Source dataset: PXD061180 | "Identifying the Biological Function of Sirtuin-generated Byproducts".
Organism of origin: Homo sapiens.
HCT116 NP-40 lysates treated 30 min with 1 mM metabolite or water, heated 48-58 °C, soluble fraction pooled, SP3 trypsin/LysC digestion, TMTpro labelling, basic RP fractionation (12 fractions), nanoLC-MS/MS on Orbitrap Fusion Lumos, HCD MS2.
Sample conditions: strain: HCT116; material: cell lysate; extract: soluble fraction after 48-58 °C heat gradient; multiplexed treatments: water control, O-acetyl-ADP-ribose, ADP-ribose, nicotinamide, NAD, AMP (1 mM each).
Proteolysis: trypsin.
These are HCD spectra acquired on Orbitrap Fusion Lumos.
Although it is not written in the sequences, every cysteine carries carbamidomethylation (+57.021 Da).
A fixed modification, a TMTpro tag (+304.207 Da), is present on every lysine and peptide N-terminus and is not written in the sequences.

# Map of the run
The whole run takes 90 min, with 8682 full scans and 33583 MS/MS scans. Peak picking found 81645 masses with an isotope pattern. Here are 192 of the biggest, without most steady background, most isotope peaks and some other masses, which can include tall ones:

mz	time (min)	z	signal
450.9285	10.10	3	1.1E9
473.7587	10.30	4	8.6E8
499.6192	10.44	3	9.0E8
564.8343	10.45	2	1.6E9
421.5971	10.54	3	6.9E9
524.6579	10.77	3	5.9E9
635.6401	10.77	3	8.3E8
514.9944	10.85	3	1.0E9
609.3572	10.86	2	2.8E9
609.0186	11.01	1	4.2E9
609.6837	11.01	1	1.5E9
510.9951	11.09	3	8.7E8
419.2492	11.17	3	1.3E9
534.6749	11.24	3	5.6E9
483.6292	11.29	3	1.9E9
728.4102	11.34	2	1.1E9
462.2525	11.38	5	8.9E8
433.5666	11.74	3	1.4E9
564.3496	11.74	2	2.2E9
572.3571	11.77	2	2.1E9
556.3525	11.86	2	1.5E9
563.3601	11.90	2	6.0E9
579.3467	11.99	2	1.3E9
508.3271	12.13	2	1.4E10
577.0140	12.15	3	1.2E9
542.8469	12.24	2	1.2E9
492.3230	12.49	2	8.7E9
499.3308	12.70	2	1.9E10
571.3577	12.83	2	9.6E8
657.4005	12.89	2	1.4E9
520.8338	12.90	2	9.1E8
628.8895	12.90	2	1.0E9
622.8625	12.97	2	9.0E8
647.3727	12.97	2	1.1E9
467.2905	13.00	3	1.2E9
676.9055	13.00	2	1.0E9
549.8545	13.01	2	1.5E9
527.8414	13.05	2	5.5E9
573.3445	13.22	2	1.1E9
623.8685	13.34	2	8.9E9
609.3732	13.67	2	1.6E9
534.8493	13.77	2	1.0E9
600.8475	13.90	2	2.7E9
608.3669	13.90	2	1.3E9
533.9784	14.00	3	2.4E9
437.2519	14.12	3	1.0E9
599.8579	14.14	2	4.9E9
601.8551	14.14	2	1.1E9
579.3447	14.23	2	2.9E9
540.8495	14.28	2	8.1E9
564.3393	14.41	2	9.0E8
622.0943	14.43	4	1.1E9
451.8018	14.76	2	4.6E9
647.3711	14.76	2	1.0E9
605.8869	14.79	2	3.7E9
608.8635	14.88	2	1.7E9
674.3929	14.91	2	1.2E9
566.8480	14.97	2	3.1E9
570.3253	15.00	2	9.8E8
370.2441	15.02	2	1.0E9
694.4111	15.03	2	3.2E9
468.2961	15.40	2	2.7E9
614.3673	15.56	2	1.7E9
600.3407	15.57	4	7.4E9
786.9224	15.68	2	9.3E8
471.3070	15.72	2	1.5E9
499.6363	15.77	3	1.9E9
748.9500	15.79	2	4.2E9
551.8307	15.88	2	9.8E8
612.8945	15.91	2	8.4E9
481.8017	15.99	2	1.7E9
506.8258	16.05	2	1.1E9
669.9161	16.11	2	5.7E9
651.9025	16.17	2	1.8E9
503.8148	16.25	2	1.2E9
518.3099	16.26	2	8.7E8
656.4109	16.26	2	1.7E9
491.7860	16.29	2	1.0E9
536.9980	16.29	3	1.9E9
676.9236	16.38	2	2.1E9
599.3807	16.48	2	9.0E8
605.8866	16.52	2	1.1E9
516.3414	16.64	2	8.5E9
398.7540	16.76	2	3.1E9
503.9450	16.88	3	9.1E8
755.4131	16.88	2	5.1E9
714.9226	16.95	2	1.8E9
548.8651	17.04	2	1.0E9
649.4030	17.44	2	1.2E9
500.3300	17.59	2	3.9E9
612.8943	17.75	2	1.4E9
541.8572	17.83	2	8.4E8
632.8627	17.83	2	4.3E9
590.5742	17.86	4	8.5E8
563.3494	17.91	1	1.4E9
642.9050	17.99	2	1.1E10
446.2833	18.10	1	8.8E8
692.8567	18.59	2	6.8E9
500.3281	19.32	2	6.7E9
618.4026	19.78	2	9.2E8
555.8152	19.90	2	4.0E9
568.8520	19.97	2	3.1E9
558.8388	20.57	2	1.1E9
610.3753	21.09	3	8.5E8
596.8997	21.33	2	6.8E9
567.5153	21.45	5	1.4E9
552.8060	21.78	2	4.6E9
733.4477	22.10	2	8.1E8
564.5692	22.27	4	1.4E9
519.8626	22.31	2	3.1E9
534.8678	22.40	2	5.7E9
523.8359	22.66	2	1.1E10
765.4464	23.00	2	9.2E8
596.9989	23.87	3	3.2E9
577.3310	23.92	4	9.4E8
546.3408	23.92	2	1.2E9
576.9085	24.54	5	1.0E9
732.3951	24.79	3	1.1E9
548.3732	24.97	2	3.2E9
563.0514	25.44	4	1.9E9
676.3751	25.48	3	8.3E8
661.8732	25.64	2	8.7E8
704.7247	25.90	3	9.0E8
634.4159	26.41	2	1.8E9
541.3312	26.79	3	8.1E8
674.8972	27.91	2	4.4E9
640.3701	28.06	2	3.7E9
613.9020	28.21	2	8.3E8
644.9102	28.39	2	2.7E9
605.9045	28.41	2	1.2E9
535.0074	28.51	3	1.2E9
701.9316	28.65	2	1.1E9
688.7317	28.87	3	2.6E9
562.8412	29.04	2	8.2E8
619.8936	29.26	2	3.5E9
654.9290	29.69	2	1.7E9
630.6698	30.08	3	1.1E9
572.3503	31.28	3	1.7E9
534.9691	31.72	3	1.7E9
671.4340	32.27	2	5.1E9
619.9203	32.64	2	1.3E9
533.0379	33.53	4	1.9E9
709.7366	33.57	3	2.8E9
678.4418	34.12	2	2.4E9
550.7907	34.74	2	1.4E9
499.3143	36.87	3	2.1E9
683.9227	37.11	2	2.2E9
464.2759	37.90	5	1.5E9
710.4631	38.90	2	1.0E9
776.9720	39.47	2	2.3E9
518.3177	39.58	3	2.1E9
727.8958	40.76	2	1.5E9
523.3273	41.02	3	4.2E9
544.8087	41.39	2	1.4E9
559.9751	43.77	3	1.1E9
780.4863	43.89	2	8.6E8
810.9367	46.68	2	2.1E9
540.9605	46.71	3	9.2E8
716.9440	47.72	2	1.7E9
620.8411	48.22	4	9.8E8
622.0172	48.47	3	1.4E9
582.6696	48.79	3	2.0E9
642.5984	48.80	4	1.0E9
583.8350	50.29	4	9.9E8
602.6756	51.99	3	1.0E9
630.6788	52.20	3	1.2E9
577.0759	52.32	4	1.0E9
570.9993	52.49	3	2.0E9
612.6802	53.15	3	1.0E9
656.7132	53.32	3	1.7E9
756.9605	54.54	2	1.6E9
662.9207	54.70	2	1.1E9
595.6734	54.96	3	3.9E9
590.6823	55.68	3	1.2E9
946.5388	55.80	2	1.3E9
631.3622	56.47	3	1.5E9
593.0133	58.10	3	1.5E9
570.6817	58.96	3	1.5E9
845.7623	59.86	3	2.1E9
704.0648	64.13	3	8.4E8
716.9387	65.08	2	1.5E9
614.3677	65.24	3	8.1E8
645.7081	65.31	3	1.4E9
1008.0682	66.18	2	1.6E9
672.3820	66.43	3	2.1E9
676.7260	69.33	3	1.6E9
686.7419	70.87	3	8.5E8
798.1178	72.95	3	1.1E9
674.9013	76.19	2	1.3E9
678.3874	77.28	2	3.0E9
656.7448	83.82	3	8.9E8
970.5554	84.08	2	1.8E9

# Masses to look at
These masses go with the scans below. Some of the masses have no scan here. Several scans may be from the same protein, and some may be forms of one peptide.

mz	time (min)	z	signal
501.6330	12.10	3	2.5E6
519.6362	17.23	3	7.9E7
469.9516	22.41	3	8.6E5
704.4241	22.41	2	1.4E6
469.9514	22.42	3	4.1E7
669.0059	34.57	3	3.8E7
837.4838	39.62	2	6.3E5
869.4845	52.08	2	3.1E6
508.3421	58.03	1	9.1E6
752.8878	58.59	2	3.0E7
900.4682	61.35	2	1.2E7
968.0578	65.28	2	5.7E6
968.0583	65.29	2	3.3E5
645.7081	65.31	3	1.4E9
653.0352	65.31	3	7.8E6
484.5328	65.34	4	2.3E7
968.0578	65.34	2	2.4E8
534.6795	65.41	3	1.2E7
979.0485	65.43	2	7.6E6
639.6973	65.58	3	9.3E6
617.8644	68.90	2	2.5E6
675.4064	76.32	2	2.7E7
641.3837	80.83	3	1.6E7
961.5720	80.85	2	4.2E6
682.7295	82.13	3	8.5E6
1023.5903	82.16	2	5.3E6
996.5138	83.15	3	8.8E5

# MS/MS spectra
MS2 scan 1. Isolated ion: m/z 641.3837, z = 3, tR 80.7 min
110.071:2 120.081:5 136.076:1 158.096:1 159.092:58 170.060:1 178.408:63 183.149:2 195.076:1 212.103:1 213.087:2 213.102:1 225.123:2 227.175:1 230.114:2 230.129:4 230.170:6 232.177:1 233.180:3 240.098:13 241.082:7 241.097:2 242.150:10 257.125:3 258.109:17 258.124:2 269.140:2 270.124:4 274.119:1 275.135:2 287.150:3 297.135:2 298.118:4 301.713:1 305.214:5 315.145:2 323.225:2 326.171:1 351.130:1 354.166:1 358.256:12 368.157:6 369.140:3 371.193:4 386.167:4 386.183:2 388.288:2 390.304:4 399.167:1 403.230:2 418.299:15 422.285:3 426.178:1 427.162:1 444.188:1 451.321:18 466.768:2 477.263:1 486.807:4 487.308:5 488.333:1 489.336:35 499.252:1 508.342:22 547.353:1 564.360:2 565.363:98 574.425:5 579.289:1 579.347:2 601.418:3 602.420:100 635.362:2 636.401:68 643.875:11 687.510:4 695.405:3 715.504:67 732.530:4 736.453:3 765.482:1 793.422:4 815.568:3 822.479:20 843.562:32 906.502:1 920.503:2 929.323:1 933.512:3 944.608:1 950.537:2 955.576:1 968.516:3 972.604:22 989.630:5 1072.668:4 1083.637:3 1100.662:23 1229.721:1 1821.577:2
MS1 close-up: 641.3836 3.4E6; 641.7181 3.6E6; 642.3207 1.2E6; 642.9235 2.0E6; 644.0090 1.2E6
Fragment assignments:
m/z 602.420: b3
m/z 565.363: y3
m/z 636.401: y4
m/z 715.504: b4
m/z 159.092: Imm-W
m/z 489.336: b2
m/z 843.562: b5
m/z 1100.662: b7
m/z 508.342: y2
m/z 972.604: b6
m/z 822.479: y5
m/z 451.321: y1
m/z 258.109: internal QE
m/z 418.299: b1
m/z 240.098: internal QE-18
m/z 242.150: internal LQ
m/z 368.157: internal QEQ-18
m/z 305.214: intact tag
m/z 574.425: a3
m/z 386.167: internal QEQ
m/z 1072.668: a7
m/z 390.304: a1
m/z 230.129: internal WA-28
m/z 687.510: a4
m/z 371.193: internal LQE
m/z 933.512: y6-17
m/z 287.150: internal QW-28
m/z 815.568: a5
m/z 1083.637: b7-17
m/z 315.145: internal QW
m/z 258.124: internal WA
m/z 403.230: y5-17^2
m/z 230.114: internal QE-28
m/z 950.537: y6
m/z 386.183: internal QWA
m/z 547.353: y3-18
m/z 426.178: internal EQW-18
m/z 944.608: a6
m/z 955.576: b6-17
m/z 499.252: internal LQEQ
m/z 444.188: internal EQW
m/z 227.175: internal LL
Candidate peptides:
- LALLQEQWAGGK (99%)

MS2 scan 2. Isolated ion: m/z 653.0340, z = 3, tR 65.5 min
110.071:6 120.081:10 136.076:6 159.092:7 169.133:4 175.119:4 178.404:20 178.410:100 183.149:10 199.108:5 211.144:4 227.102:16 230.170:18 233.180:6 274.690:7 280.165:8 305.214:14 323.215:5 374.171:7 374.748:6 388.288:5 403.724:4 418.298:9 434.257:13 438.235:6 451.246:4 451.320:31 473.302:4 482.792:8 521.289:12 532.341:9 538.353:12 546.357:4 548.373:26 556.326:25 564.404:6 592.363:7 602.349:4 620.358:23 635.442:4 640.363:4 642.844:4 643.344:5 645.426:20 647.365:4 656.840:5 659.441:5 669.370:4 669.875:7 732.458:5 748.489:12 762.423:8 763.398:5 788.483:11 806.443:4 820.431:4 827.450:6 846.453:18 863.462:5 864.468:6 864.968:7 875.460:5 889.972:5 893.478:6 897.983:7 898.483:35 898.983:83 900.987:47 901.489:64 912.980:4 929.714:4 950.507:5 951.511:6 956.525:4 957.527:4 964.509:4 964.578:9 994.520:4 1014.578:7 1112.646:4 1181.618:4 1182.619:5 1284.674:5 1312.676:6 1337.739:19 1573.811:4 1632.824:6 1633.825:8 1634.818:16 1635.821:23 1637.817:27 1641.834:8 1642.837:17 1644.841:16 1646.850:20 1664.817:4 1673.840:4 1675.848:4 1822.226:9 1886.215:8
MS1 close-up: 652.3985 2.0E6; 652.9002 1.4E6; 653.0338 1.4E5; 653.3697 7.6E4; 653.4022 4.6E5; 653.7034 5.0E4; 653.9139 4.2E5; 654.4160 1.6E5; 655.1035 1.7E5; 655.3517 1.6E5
Fragment assignments: none
Candidate peptides: no peptide assigned

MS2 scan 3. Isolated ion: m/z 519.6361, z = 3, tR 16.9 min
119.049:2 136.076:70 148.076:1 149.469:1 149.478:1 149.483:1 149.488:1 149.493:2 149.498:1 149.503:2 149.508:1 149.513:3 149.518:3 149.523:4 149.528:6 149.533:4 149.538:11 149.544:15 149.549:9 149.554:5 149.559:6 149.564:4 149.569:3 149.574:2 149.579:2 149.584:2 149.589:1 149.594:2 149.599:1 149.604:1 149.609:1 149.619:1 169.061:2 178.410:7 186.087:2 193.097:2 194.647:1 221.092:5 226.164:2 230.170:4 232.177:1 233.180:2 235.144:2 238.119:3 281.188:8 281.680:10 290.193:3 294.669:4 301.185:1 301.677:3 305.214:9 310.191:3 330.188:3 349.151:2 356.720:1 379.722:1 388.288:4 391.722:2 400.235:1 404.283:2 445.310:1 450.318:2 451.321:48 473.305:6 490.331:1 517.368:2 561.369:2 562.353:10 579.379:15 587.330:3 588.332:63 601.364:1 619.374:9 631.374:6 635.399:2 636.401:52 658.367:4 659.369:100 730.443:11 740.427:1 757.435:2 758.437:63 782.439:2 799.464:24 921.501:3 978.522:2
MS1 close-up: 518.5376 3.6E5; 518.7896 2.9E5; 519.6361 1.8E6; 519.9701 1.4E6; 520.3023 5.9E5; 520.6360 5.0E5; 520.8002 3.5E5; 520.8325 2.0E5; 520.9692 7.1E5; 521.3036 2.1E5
Fragment assignments:
m/z 659.369: b4
m/z 136.076: Imm-Y
m/z 588.332: b3
m/z 758.437: b5
m/z 636.401: y3
m/z 451.321: y1
m/z 799.464: y4
m/z 579.379: y2
m/z 730.443: a5
m/z 281.680: y2-17^2
m/z 562.353: y2-17
m/z 305.214: intact tag
m/z 619.374: y3-17
m/z 473.305: b2
m/z 631.374: a4
m/z 221.092: internal YG
m/z 921.501: b6
m/z 310.191: y3-17^2
m/z 290.193: y2^2
m/z 193.097: internal YG-28
m/z 186.087: internal GQ
m/z 391.722: y4-17^2
m/z 349.151: internal YGQ
m/z 782.439: y4-17
m/z 226.164: y1^2
m/z 978.522: b7
m/z 561.369: y2-18
m/z 400.235: y4^2
m/z 445.310: a2
m/z 740.427: b5-18
Candidate peptides:
- PADAVYGQK (90%)

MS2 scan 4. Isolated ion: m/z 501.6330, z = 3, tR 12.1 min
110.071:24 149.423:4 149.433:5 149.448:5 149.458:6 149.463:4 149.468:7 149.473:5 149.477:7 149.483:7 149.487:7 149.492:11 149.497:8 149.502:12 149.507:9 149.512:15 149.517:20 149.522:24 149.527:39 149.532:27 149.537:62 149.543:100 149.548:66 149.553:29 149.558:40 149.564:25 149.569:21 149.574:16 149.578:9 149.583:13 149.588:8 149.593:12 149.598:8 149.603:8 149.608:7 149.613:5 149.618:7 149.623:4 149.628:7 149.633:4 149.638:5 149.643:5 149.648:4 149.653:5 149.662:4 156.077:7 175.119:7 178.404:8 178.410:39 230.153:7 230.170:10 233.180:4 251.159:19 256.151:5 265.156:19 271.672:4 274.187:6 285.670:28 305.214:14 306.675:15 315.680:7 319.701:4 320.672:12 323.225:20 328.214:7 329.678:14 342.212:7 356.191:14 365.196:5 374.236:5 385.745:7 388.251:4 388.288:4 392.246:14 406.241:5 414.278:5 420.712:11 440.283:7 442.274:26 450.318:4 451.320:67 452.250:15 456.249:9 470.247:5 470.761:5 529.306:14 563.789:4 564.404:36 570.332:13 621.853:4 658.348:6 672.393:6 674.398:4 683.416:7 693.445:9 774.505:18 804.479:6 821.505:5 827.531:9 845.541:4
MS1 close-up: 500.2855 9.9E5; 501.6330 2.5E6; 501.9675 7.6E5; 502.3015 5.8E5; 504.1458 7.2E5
Fragment assignments:
m/z 451.320: y1
m/z 564.404: y2
m/z 110.071: Imm-H
m/z 265.156: b2^2
m/z 774.505: y4
m/z 305.214: intact tag
m/z 356.191: b4-18^2
m/z 329.678: b3^2
m/z 392.246: b1
m/z 529.306: b2
m/z 320.672: b3-18^2
m/z 420.712: b5^2
m/z 827.531: y5-18
m/z 658.348: b3
m/z 256.151: b2-18^2
m/z 365.196: b4^2
m/z 470.247: b6^2
m/z 845.541: y5
Candidate peptides:
- SHEAE[Dehydrated]VLK (90%)

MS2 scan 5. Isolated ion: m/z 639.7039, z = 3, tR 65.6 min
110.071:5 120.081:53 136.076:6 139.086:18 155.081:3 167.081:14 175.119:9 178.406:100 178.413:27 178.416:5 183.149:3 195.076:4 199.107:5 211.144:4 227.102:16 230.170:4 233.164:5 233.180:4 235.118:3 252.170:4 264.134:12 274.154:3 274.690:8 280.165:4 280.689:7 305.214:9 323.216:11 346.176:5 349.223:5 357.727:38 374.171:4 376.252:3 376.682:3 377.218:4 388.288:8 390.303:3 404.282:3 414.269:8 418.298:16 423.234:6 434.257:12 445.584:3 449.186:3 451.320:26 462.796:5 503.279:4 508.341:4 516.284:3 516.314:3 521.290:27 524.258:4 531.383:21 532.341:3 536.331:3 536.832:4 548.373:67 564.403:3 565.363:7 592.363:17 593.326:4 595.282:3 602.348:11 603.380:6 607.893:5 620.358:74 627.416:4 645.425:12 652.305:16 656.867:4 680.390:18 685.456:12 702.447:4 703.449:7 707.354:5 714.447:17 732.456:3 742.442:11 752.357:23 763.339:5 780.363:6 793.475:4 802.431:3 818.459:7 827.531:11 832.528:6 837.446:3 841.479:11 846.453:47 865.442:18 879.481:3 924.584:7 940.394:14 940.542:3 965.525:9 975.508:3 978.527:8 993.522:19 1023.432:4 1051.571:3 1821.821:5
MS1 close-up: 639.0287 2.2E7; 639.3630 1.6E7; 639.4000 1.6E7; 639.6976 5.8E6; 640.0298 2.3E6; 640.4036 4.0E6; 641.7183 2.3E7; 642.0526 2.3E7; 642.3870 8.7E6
Fragment assignments:
m/z 620.358: b3
m/z 548.373: y2
m/z 120.081: Imm-F
m/z 846.453: b5
m/z 357.727: y4^2
m/z 521.290: b2
m/z 451.320: y1
m/z 993.522: b6
m/z 139.086: internal S[Dehydrated]P-28
m/z 714.447: y4
m/z 592.363: a3
m/z 227.102: internal PE
m/z 167.081: internal S[Dehydrated]P
m/z 645.425: y3
m/z 264.134: internal S[Dehydrated]PP
m/z 434.257: b1
m/z 323.216: y3^2
m/z 827.531: y5
m/z 602.348: b3-18
m/z 965.525: a6
m/z 305.214: intact tag
m/z 414.269: y5^2
m/z 274.690: y2^2
m/z 818.459: a5
m/z 924.584: y6
m/z 199.107: internal PE-28
m/z 462.796: y6^2
m/z 280.165: internal PLS[Dehydrated]
m/z 211.144: internal PL
m/z 377.218: internal PLS[Dehydrated]P
m/z 503.279: b2-18
m/z 627.416: y3-18
m/z 374.171: internal PEF
m/z 183.149: internal PL-28
m/z 975.508: b6-18
m/z 536.331: y7^2
Candidate peptides:
- ESVPEFPLS[Dehydrated]PPK (85%)

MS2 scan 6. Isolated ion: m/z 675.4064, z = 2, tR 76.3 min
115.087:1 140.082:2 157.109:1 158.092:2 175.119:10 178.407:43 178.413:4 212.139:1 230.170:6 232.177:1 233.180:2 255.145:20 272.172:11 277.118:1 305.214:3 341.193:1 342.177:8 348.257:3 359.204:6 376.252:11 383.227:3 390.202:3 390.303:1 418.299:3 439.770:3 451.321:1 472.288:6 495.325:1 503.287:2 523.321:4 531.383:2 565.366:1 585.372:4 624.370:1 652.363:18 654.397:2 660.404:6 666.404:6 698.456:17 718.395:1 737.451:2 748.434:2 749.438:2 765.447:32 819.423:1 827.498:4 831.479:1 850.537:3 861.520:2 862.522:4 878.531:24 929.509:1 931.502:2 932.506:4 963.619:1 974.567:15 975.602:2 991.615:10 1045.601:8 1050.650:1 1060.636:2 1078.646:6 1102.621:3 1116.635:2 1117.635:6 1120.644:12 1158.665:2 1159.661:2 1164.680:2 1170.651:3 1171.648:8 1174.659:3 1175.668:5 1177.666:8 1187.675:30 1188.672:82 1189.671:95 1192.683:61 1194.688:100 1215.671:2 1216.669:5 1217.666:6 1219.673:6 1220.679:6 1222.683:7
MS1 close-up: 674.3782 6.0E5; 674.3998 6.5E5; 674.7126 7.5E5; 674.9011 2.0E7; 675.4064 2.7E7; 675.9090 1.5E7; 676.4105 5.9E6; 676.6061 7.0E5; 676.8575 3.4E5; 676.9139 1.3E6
Fragment assignments:
m/z 765.447: b4
m/z 878.531: b5
m/z 255.145: y2-17
m/z 652.363: b3
m/z 698.456: y6
m/z 974.567: y8
m/z 376.252: b1
m/z 272.172: y2
m/z 175.119: y1
m/z 991.615: b6
m/z 342.177: y3-17
m/z 359.204: y3
m/z 472.288: y4
m/z 1078.646: b7
m/z 666.404: precursor-18^2
m/z 523.321: b2
m/z 827.498: y7
m/z 585.372: y5
m/z 305.214: intact tag
m/z 348.257: a1
m/z 390.202: internal FEL
m/z 850.537: a5
m/z 1060.636: b7-18
m/z 737.451: a4
m/z 503.287: internal FELI
m/z 158.092: y1-17
m/z 1050.650: a7
m/z 495.325: a2
m/z 624.370: a3
m/z 341.193: y3-18
m/z 157.109: y1-18
m/z 963.619: a6
Candidate peptides:
- AFELILSPR (99%)

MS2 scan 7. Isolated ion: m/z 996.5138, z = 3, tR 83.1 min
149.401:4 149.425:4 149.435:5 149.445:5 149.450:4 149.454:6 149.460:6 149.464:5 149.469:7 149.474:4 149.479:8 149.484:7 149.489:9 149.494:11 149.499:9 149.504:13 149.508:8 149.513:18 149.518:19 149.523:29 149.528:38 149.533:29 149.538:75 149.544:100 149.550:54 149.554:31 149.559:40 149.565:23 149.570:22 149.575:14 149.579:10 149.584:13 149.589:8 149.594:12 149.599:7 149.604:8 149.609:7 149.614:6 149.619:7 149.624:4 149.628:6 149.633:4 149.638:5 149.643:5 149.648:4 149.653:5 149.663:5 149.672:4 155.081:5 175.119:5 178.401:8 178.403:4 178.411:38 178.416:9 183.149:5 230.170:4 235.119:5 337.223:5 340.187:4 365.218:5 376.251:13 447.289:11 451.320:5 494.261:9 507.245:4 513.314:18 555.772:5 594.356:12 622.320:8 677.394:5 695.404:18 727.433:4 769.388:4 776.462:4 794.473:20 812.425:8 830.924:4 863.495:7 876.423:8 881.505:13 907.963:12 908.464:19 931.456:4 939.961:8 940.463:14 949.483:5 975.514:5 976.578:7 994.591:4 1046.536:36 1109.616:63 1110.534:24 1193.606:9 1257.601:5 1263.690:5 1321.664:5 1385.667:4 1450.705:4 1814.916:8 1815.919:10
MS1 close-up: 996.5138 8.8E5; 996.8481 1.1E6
Fragment assignments:
m/z 1109.616: b8
m/z 1046.536: y9-64
m/z 1110.534: y9
m/z 794.473: b5
m/z 908.464: y16-64^2 M+1
m/z 695.404: b4
m/z 513.314: y4
m/z 940.463: y16^2 M+1
m/z 881.505: b6
m/z 376.251: b1
m/z 594.356: b3
m/z 907.963: y16-64^2
m/z 447.289: b2
m/z 1815.919: y16-64 M+1
m/z 494.261: internal PGPLE
m/z 1193.606: y10-64
m/z 812.425: y7-64
m/z 939.961: y16^2
m/z 1814.916: y16-64
m/z 876.423: y7
m/z 622.320: internal PGPLEQ
m/z 863.495: b6-18
m/z 976.578: b7-18
m/z 1321.664: y11-64
m/z 677.394: b4-18
m/z 1257.601: y10
m/z 365.218: internal PGPL
m/z 555.772: y9^2
m/z 175.119: y1
m/z 1263.690: b10
m/z 949.483: y8-64
m/z 507.245: y8^2
m/z 1450.705: y12-64
m/z 340.187: internal PLE
m/z 994.591: b7
m/z 931.456: y16-17^2
m/z 776.462: b5-18
m/z 1385.667: y11
Candidate peptides:
- AAFTVSLDPGPLEQFPHSM[Oxidation]EPQLR (99%)

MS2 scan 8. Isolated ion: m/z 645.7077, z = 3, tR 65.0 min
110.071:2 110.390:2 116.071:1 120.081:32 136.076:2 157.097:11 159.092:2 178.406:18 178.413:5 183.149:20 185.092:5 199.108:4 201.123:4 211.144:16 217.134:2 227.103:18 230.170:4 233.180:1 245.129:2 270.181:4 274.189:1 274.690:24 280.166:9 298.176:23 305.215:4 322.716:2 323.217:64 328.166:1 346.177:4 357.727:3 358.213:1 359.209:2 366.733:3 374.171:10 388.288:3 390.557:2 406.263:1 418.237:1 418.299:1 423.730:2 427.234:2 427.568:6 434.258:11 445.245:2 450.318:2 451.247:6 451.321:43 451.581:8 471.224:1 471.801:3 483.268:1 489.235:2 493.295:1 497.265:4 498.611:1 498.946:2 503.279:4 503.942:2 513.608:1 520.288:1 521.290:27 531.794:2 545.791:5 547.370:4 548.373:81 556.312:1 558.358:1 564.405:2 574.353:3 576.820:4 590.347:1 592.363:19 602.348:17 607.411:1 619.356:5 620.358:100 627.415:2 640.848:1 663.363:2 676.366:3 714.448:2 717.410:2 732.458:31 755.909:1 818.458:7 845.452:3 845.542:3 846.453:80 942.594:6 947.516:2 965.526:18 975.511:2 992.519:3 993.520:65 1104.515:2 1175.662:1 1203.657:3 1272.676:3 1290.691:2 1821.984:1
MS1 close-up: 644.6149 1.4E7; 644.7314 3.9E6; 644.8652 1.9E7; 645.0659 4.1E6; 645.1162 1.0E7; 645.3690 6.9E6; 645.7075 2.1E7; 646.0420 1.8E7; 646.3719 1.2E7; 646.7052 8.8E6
Compared with scan 5, the neutral mass is about 18.01 Da heavier. Recurring here: that scan's b2, b3, b5, b6, y1, y2, y2^2 and y3^2. Moved by the same mass, divided by the ion's charge: that scan's y4 to 732.458, y4^2 to 366.733, y5 to 845.542, y6 to 942.594, y6^2 to 471.801.
Fragment assignments:
m/z 620.358: b3
m/z 548.373: y2
m/z 846.453: b5
m/z 993.520: b6
m/z 323.217: y3^2
m/z 451.321: y1
m/z 120.081: Imm-F
m/z 732.458: y4
m/z 521.290: b2
m/z 274.690: y2^2
m/z 298.176: internal PLS
m/z 183.149: internal PL-28
m/z 592.363: a3
m/z 965.526: a6
m/z 227.103: internal PE
m/z 602.348: b3-18
m/z 211.144: internal PL
m/z 434.258: b1
m/z 157.097: internal SP-28
m/z 374.171: internal PEF
m/z 280.166: internal PLS-18
m/z 818.458: a5
m/z 942.594: y6
m/z 185.092: internal SP
m/z 305.215: intact tag
m/z 201.123: internal LS
m/z 199.108: internal PE-28
m/z 503.279: b2-18
m/z 366.733: y4^2
m/z 845.542: y5
m/z 357.727: y4-18^2
m/z 471.801: y6^2
m/z 1203.657: b8
m/z 1272.676: b9-18
m/z 717.410: b4
m/z 445.245: internal FPLS
m/z 975.511: b6-18
m/z 627.415: y3-18
m/z 245.129: internal FP
m/z 1290.691: b9
m/z 714.448: y4-18
m/z 217.134: internal FP-28
m/z 1175.662: a8
m/z 406.263: a1
m/z 358.213: internal FPL
m/z 471.224: internal PEFP
m/z 493.295: a2
Candidate peptides:
- ESVPEFPLSPPK (99%)

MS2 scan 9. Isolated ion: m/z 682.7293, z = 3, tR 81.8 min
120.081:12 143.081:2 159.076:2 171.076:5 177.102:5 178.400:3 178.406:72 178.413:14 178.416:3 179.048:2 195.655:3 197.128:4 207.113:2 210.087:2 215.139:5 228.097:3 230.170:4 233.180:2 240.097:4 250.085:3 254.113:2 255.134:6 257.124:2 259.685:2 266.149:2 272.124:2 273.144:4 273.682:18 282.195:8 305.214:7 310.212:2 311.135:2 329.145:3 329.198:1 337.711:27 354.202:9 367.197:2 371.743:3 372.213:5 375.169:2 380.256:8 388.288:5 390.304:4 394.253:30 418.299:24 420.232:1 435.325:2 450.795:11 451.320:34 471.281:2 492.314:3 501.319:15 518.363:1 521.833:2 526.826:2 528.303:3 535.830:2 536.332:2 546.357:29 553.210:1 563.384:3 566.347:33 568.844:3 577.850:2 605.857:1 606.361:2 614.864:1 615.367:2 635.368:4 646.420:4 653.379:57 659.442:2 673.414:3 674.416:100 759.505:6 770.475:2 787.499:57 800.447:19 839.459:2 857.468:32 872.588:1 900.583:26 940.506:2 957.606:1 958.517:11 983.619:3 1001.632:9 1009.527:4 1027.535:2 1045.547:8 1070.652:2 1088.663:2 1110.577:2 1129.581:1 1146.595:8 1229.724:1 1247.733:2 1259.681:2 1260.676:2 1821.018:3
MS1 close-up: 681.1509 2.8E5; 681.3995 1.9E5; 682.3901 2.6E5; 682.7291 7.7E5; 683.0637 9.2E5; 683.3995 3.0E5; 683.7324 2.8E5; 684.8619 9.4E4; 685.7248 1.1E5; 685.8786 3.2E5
Fragment assignments:
m/z 674.416: b3
m/z 653.379: y3
m/z 787.499: b4
m/z 451.320: y1
m/z 566.347: y2
m/z 857.468: y5
m/z 546.357: b2
m/z 900.583: b5
m/z 418.299: b1
m/z 800.447: y4
m/z 120.081: Imm-F
m/z 958.517: y6
m/z 1001.632: b6
m/z 1146.595: y8
m/z 1045.547: y7
m/z 305.214: intact tag
m/z 759.505: a4
m/z 215.139: internal LT
m/z 646.420: a3
m/z 197.128: internal LT-18
m/z 390.304: a1
m/z 635.368: y3-18
m/z 983.619: b6-18
m/z 1070.652: b7-18
m/z 770.475: b4-17
m/z 1088.663: b7
m/z 1027.535: y7-18
m/z 159.076: internal TG
m/z 940.506: y6-18
m/z 839.459: y5-18
m/z 257.124: internal QQ
m/z 1260.676: y9 M+1
m/z 1259.681: y9
m/z 420.232: y5-18^2
m/z 518.363: a2
m/z 872.588: a5
Candidate peptides:
- IQQILTSTGFSDK (99%)

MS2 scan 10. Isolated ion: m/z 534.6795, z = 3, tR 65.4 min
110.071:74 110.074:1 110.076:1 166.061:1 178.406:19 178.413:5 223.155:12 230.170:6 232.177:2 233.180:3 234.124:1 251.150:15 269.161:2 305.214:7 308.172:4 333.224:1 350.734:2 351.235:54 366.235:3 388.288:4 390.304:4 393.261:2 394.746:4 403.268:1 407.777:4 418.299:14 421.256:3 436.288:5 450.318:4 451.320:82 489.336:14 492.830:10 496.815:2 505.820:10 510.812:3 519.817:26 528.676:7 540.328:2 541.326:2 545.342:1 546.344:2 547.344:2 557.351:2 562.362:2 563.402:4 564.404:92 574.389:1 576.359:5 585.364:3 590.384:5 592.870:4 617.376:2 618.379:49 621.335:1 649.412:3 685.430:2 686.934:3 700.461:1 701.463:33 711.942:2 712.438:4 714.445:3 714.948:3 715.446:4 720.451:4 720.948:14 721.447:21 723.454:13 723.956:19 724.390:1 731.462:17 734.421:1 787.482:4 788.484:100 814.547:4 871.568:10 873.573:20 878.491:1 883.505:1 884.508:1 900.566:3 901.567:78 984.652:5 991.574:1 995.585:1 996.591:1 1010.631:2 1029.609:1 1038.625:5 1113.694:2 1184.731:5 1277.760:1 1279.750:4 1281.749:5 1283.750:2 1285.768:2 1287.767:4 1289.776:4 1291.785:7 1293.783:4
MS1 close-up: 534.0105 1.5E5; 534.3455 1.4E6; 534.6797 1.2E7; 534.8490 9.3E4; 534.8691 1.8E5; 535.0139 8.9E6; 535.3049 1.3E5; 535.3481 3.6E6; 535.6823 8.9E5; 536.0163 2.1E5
Fragment assignments:
m/z 788.484: b5
m/z 564.404: y2
m/z 451.320: y1
m/z 901.567: b6
m/z 110.071: Imm-H
m/z 351.235: y3^2
m/z 618.379: b3
m/z 701.463: y3
m/z 519.817: b7^2
m/z 873.573: a6
m/z 731.462: b4
m/z 251.150: internal LH
m/z 418.299: b1
m/z 489.336: b2
m/z 223.155: internal LH-28
m/z 871.568: y5
m/z 492.830: y6^2
m/z 305.214: intact tag
m/z 528.676: precursor-18^3
m/z 436.288: y5^2
m/z 590.384: a3
m/z 576.359: b8^2
m/z 984.652: y6
m/z 1038.625: b7
m/z 1184.731: y8
m/z 592.870: y8^2
m/z 407.777: y4^2
m/z 308.172: internal GLH
m/z 814.547: y4
m/z 390.304: a1
m/z 421.256: internal LGLH
m/z 510.812: b7-18^2
m/z 1113.694: y7
m/z 557.351: y7^2
m/z 1010.631: a7
Candidate peptides:
- LAELGLHLK (99%)

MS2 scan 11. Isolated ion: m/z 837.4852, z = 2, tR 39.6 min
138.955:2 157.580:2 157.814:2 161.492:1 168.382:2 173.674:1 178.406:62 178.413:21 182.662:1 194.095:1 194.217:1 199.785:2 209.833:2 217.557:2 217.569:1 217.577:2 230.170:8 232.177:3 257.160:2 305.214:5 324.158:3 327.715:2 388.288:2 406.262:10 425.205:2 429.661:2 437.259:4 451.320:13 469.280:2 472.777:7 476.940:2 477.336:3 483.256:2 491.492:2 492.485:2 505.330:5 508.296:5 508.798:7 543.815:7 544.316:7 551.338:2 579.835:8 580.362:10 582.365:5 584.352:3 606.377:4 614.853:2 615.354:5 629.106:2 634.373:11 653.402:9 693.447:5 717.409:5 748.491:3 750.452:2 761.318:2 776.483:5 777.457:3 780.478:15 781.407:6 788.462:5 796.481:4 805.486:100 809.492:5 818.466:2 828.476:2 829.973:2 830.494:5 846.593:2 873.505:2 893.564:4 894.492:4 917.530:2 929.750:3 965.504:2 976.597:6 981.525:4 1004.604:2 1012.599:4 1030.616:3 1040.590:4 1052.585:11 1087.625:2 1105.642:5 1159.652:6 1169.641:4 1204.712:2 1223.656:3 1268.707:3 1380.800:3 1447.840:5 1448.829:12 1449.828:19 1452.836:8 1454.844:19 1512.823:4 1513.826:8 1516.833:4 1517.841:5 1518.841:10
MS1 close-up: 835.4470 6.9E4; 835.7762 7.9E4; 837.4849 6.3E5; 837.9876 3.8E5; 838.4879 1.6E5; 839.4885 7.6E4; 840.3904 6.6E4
Fragment assignments:
m/z 805.486: precursor-64^2
m/z 780.478: y4
m/z 451.320: y1
m/z 634.373: b3
m/z 406.262: b1
m/z 580.362: y2
m/z 1159.652: b8-64
m/z 781.407: b4
m/z 976.597: y6-64
m/z 1105.642: y7-64
m/z 505.330: b2
m/z 305.214: intact tag
m/z 693.447: y3
m/z 830.494: b5-64
m/z 717.409: b4-64
m/z 981.525: b6
m/z 893.564: y5
m/z 894.492: b5
m/z 606.377: a3
m/z 1169.641: y7
m/z 1040.590: y6
m/z 477.336: a2
m/z 1223.656: b8
m/z 1030.616: b7-64
m/z 1268.707: y8
m/z 1204.712: y8-64
m/z 917.530: b6-64
m/z 828.476: precursor-18^2
Candidate peptides:
- TVEM[Oxidation]ISIEK (99%)

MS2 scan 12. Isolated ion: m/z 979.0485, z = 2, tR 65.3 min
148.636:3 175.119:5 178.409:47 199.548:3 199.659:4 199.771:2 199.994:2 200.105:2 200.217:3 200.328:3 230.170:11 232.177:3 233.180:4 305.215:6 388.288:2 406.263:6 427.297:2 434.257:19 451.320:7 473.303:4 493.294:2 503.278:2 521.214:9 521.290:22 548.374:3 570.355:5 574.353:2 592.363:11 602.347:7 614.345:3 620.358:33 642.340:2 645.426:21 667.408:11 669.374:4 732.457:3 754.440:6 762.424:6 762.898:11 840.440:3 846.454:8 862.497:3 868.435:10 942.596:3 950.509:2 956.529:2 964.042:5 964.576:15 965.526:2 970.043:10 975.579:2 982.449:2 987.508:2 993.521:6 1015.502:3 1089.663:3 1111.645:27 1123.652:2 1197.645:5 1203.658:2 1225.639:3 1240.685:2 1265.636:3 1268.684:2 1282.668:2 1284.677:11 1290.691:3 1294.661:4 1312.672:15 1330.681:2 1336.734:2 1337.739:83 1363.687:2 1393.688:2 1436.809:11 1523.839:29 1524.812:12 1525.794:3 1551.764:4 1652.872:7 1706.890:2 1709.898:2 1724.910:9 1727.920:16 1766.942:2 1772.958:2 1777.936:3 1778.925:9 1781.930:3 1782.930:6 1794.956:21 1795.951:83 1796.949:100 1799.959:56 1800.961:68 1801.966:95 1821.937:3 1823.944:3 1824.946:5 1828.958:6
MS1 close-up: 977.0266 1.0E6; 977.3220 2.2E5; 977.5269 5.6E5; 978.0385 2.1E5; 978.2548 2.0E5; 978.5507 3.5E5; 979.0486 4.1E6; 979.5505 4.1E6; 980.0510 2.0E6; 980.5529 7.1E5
Against scan 8, this peptide measures about 21.98 Da heavier. Shared peaks include scan 8's b1, b2, b3, y1, y2, y4 and y6. Shifted by that mass: that scan's b5 to 868.435, b6 to 1015.502, b8 to 1225.639, b9 to 1312.672.
Fragment assignments:
m/z 1337.739: y9
m/z 620.358: b3
m/z 1523.839: y11
m/z 521.290: b2
m/z 645.426: y3
m/z 434.257: b1
m/z 1312.672: b9
m/z 592.363: a3
m/z 1284.677: a9
m/z 1436.809: y10
m/z 970.043: precursor-18^2
m/z 868.435: b5
m/z 451.320: y1
m/z 602.347: b3-18
m/z 762.424: y11^2
m/z 305.215: intact tag
m/z 406.263: a1
m/z 1197.645: a8
m/z 1294.661: b9-18
m/z 669.374: y9^2
m/z 840.440: a5
m/z 732.457: y4
m/z 1225.639: b8
m/z 548.374: y2
m/z 942.596: y6
m/z 1089.663: y7
m/z 1015.502: b6
m/z 493.294: a2
m/z 503.278: b2-18
m/z 987.508: a6
m/z 1240.685: y8
Candidate peptides:
- ESVPEFPLSPPK plus a sodium ion in place of a proton (+21.982 Da), site not determined (90%)

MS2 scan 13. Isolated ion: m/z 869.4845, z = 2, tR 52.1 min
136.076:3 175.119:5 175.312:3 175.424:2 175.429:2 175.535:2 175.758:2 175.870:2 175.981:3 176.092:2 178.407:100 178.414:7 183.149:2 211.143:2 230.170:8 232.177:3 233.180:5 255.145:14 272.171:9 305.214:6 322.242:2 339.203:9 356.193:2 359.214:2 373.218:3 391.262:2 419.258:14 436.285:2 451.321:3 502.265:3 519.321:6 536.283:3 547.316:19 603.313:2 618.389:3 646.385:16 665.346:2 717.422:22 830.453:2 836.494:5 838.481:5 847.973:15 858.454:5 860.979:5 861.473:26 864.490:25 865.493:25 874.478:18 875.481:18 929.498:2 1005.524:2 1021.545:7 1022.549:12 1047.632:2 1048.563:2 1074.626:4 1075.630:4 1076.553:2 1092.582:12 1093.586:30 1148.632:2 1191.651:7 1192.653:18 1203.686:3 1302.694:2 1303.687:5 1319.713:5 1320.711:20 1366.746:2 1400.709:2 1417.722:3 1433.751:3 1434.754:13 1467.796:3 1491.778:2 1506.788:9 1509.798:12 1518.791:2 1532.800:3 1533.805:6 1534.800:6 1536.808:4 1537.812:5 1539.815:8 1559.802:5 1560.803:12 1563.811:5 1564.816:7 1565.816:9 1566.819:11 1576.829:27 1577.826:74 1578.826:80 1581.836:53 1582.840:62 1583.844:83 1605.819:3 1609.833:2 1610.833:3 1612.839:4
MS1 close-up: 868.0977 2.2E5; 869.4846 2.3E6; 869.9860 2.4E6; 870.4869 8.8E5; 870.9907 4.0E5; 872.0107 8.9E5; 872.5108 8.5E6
Fragment assignments:
m/z 865.493: b5 M+1
m/z 864.490: b5
m/z 717.422: b4
m/z 547.316: b2
m/z 875.481: y7 M+1
m/z 874.478: y7
m/z 646.385: b3
m/z 255.145: y2-17
m/z 419.258: b1
m/z 1092.582: y9
m/z 272.171: y2
m/z 1021.545: y8
m/z 1191.651: y10
m/z 519.321: a2
m/z 305.214: intact tag
m/z 836.494: a5
m/z 175.119: y1
m/z 1319.713: y11
m/z 1075.630: b7 M+1
m/z 1074.626: b7
m/z 618.389: a3
m/z 536.283: y4
m/z 136.076: Imm-Y
m/z 373.218: y3
m/z 1302.694: y11-17
m/z 356.193: y3-17
m/z 391.262: a1
Candidate peptides:
- NQVAFPLQYTPR (99%)

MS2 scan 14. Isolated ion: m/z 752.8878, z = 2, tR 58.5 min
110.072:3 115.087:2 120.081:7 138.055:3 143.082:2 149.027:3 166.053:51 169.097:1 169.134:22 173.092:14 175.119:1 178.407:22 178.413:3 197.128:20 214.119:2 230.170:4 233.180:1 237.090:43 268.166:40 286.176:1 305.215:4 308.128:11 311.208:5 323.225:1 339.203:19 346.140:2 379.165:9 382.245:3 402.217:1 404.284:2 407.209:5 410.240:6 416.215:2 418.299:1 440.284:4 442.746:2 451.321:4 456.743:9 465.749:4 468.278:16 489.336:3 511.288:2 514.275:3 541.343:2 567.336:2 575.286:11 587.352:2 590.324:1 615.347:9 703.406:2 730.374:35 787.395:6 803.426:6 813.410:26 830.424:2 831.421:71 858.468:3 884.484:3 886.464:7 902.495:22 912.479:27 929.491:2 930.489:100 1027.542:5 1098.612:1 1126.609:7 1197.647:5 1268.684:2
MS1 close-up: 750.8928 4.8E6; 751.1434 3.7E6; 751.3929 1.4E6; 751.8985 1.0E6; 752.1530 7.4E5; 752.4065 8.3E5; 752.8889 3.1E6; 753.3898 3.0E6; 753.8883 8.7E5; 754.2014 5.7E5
Fragment assignments:
m/z 930.489: b5
m/z 831.421: b4
m/z 166.053: y1
m/z 237.090: y2
m/z 268.166: internal PVA
m/z 730.374: b3
m/z 912.479: b5-18
m/z 813.410: b4-18
m/z 169.134: internal VP-28
m/z 902.495: a5
m/z 197.128: internal VP
m/z 339.203: internal PVAA
m/z 468.278: b1
m/z 173.092: y2-64
m/z 308.128: y3
m/z 575.286: y6
m/z 379.165: y4
m/z 615.347: b2
m/z 1126.609: b7
m/z 120.081: Imm-F
m/z 410.240: internal PVAAA
m/z 803.426: a4
m/z 1027.542: b6
m/z 1197.647: b8
m/z 440.284: a1
m/z 305.215: intact tag
m/z 143.082: internal AA
m/z 511.288: y6-64
m/z 1268.684: b9
m/z 214.119: internal AAA
m/z 587.352: a2
m/z 115.087: internal AA-28
m/z 1098.612: a7
Candidate peptides:
- YFDTVPVAAAM[Oxidation] (99%)

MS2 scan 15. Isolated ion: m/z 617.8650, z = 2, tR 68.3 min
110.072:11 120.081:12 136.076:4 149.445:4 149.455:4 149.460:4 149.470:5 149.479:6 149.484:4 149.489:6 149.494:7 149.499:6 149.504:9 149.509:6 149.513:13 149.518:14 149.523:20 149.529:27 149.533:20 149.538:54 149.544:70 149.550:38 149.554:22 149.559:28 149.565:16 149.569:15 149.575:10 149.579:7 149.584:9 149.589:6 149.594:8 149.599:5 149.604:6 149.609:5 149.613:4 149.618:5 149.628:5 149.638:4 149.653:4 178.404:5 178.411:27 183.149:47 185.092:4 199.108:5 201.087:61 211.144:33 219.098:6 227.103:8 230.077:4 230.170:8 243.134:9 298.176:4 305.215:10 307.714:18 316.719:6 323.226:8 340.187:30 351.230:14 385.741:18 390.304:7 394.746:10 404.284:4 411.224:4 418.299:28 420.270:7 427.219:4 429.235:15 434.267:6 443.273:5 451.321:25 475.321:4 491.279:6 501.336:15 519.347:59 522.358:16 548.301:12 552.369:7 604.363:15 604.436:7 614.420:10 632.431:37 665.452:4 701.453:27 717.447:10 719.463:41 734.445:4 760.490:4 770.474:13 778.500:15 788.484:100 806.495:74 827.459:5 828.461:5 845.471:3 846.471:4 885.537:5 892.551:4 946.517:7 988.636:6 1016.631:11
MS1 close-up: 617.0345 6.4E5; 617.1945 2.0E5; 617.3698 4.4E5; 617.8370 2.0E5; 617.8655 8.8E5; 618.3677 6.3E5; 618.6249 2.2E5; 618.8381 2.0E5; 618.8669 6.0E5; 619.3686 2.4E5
Fragment assignments:
m/z 788.484: b5-18
m/z 806.495: b5
m/z 201.087: y2-18
m/z 519.347: b2
m/z 719.463: b4
m/z 632.431: b3
m/z 340.187: internal PLE
m/z 418.299: b1
m/z 701.453: b4-18
m/z 429.235: y4
m/z 778.500: a5
m/z 501.336: b2-18
m/z 1016.631: b7
m/z 305.215: intact tag
m/z 614.420: b3-18
m/z 604.436: a3
m/z 390.304: a1
m/z 988.636: a7
m/z 219.098: y2
m/z 885.537: b6-18
m/z 411.224: y4-18
m/z 298.176: internal SPL
m/z 427.219: internal SPLE
Candidate peptides:
- LTISSPLEA (99%)

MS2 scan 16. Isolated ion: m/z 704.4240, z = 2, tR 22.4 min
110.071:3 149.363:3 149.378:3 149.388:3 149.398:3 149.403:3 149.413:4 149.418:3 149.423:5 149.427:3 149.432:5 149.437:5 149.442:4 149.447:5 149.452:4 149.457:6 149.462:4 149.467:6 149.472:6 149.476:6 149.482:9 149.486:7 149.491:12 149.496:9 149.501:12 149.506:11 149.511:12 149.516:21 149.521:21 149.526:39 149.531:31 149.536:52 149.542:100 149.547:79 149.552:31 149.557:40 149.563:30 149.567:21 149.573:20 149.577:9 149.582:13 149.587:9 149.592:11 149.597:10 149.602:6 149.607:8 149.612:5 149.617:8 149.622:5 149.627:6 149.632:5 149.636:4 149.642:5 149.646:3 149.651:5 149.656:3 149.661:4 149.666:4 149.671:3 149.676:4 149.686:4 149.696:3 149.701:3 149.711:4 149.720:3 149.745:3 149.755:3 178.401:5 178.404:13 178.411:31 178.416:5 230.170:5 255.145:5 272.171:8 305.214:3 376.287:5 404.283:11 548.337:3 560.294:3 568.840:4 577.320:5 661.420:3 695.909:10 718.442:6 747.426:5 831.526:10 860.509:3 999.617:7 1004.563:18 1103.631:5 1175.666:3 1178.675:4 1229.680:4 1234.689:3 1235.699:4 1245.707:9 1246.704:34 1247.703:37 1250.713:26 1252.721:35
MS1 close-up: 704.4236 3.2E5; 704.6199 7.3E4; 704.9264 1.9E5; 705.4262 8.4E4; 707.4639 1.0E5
Fragment assignments:
m/z 1004.563: y10
m/z 404.283: b1
m/z 831.526: b6
m/z 695.909: precursor-17^2
m/z 272.171: y2
m/z 999.617: b8
m/z 718.442: b5
m/z 577.320: y5
m/z 747.426: y7
m/z 255.145: y2-17
m/z 376.287: a1
m/z 568.840: b9^2
m/z 661.420: b4
m/z 305.214: intact tag
m/z 110.071: Imm-H
m/z 860.509: y8
m/z 548.337: b3
m/z 560.294: y5-17
Candidate peptides:
- VGSLGLPAHPR (90%)

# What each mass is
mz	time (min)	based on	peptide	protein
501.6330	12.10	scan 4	SHEAE[Dehydrated]VLK	STMN1
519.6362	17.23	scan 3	PADAVYGQK	-
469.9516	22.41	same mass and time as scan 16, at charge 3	VGSLGLPAHPR	GOLGA3
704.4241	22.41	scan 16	VGSLGLPAHPR	GOLGA3
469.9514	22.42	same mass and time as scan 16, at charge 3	VGSLGLPAHPR	GOLGA3
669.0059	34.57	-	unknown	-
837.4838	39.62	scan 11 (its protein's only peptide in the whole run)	TVEM[Oxidation]ISIEK	CAMSAP1 (rests on one peptide)
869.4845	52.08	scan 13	NQVAFPLQYTPR	SF3B3
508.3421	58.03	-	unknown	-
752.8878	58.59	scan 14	YFDTVPVAAAM[Oxidation]	SF3B3
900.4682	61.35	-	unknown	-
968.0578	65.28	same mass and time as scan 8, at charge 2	ESVPEFPLSPPK	STMN1
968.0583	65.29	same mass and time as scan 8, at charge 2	ESVPEFPLSPPK	STMN1
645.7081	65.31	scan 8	ESVPEFPLSPPK	STMN1
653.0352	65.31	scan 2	unknown	-
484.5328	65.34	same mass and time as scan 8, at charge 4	ESVPEFPLSPPK	STMN1
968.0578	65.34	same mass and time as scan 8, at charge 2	ESVPEFPLSPPK	STMN1
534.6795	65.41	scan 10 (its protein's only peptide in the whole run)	LAELGLHLK	CALCOCO1 (rests on one peptide)
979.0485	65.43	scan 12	ESVPEFPLSPPK, carrying a sodium ion in place of a proton (+21.982 Da) at an undetermined site	STMN1
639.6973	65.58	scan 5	ESVPEFPLS[Dehydrated]PPK	STMN1
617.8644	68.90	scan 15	LTISSPLEA	SF3B3
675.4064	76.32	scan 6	AFELILSPR	STMN1
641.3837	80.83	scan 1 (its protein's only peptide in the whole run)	LALLQEQWAGGK	SRA1 (rests on one peptide)
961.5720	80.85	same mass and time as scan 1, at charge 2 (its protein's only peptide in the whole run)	LALLQEQWAGGK	SRA1 (rests on one peptide)
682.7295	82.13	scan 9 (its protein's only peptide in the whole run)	IQQILTSTGFSDK	DIMT1 (rests on one peptide)
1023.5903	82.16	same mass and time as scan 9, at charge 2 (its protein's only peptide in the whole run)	IQQILTSTGFSDK	DIMT1 (rests on one peptide)
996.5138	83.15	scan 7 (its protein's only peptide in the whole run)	AAFTVSLDPGPLEQFPHSM[Oxidation]EPQLR	MRTO4 (rests on one peptide)

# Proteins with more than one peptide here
- Scans 4, 5, 6, 8 and 12: 3 peptides of Stathmin (STMN1, P16949). These scans cover residues 19-27, 30-41 and 63-70 of its 149 residues.
- Scans 13, 14 and 15: 3 peptides of Splicing factor 3B subunit 3 (SF3B3, Q15393). These scans cover residues 152-160, 329-339 and 775-786 of its 1217 residues.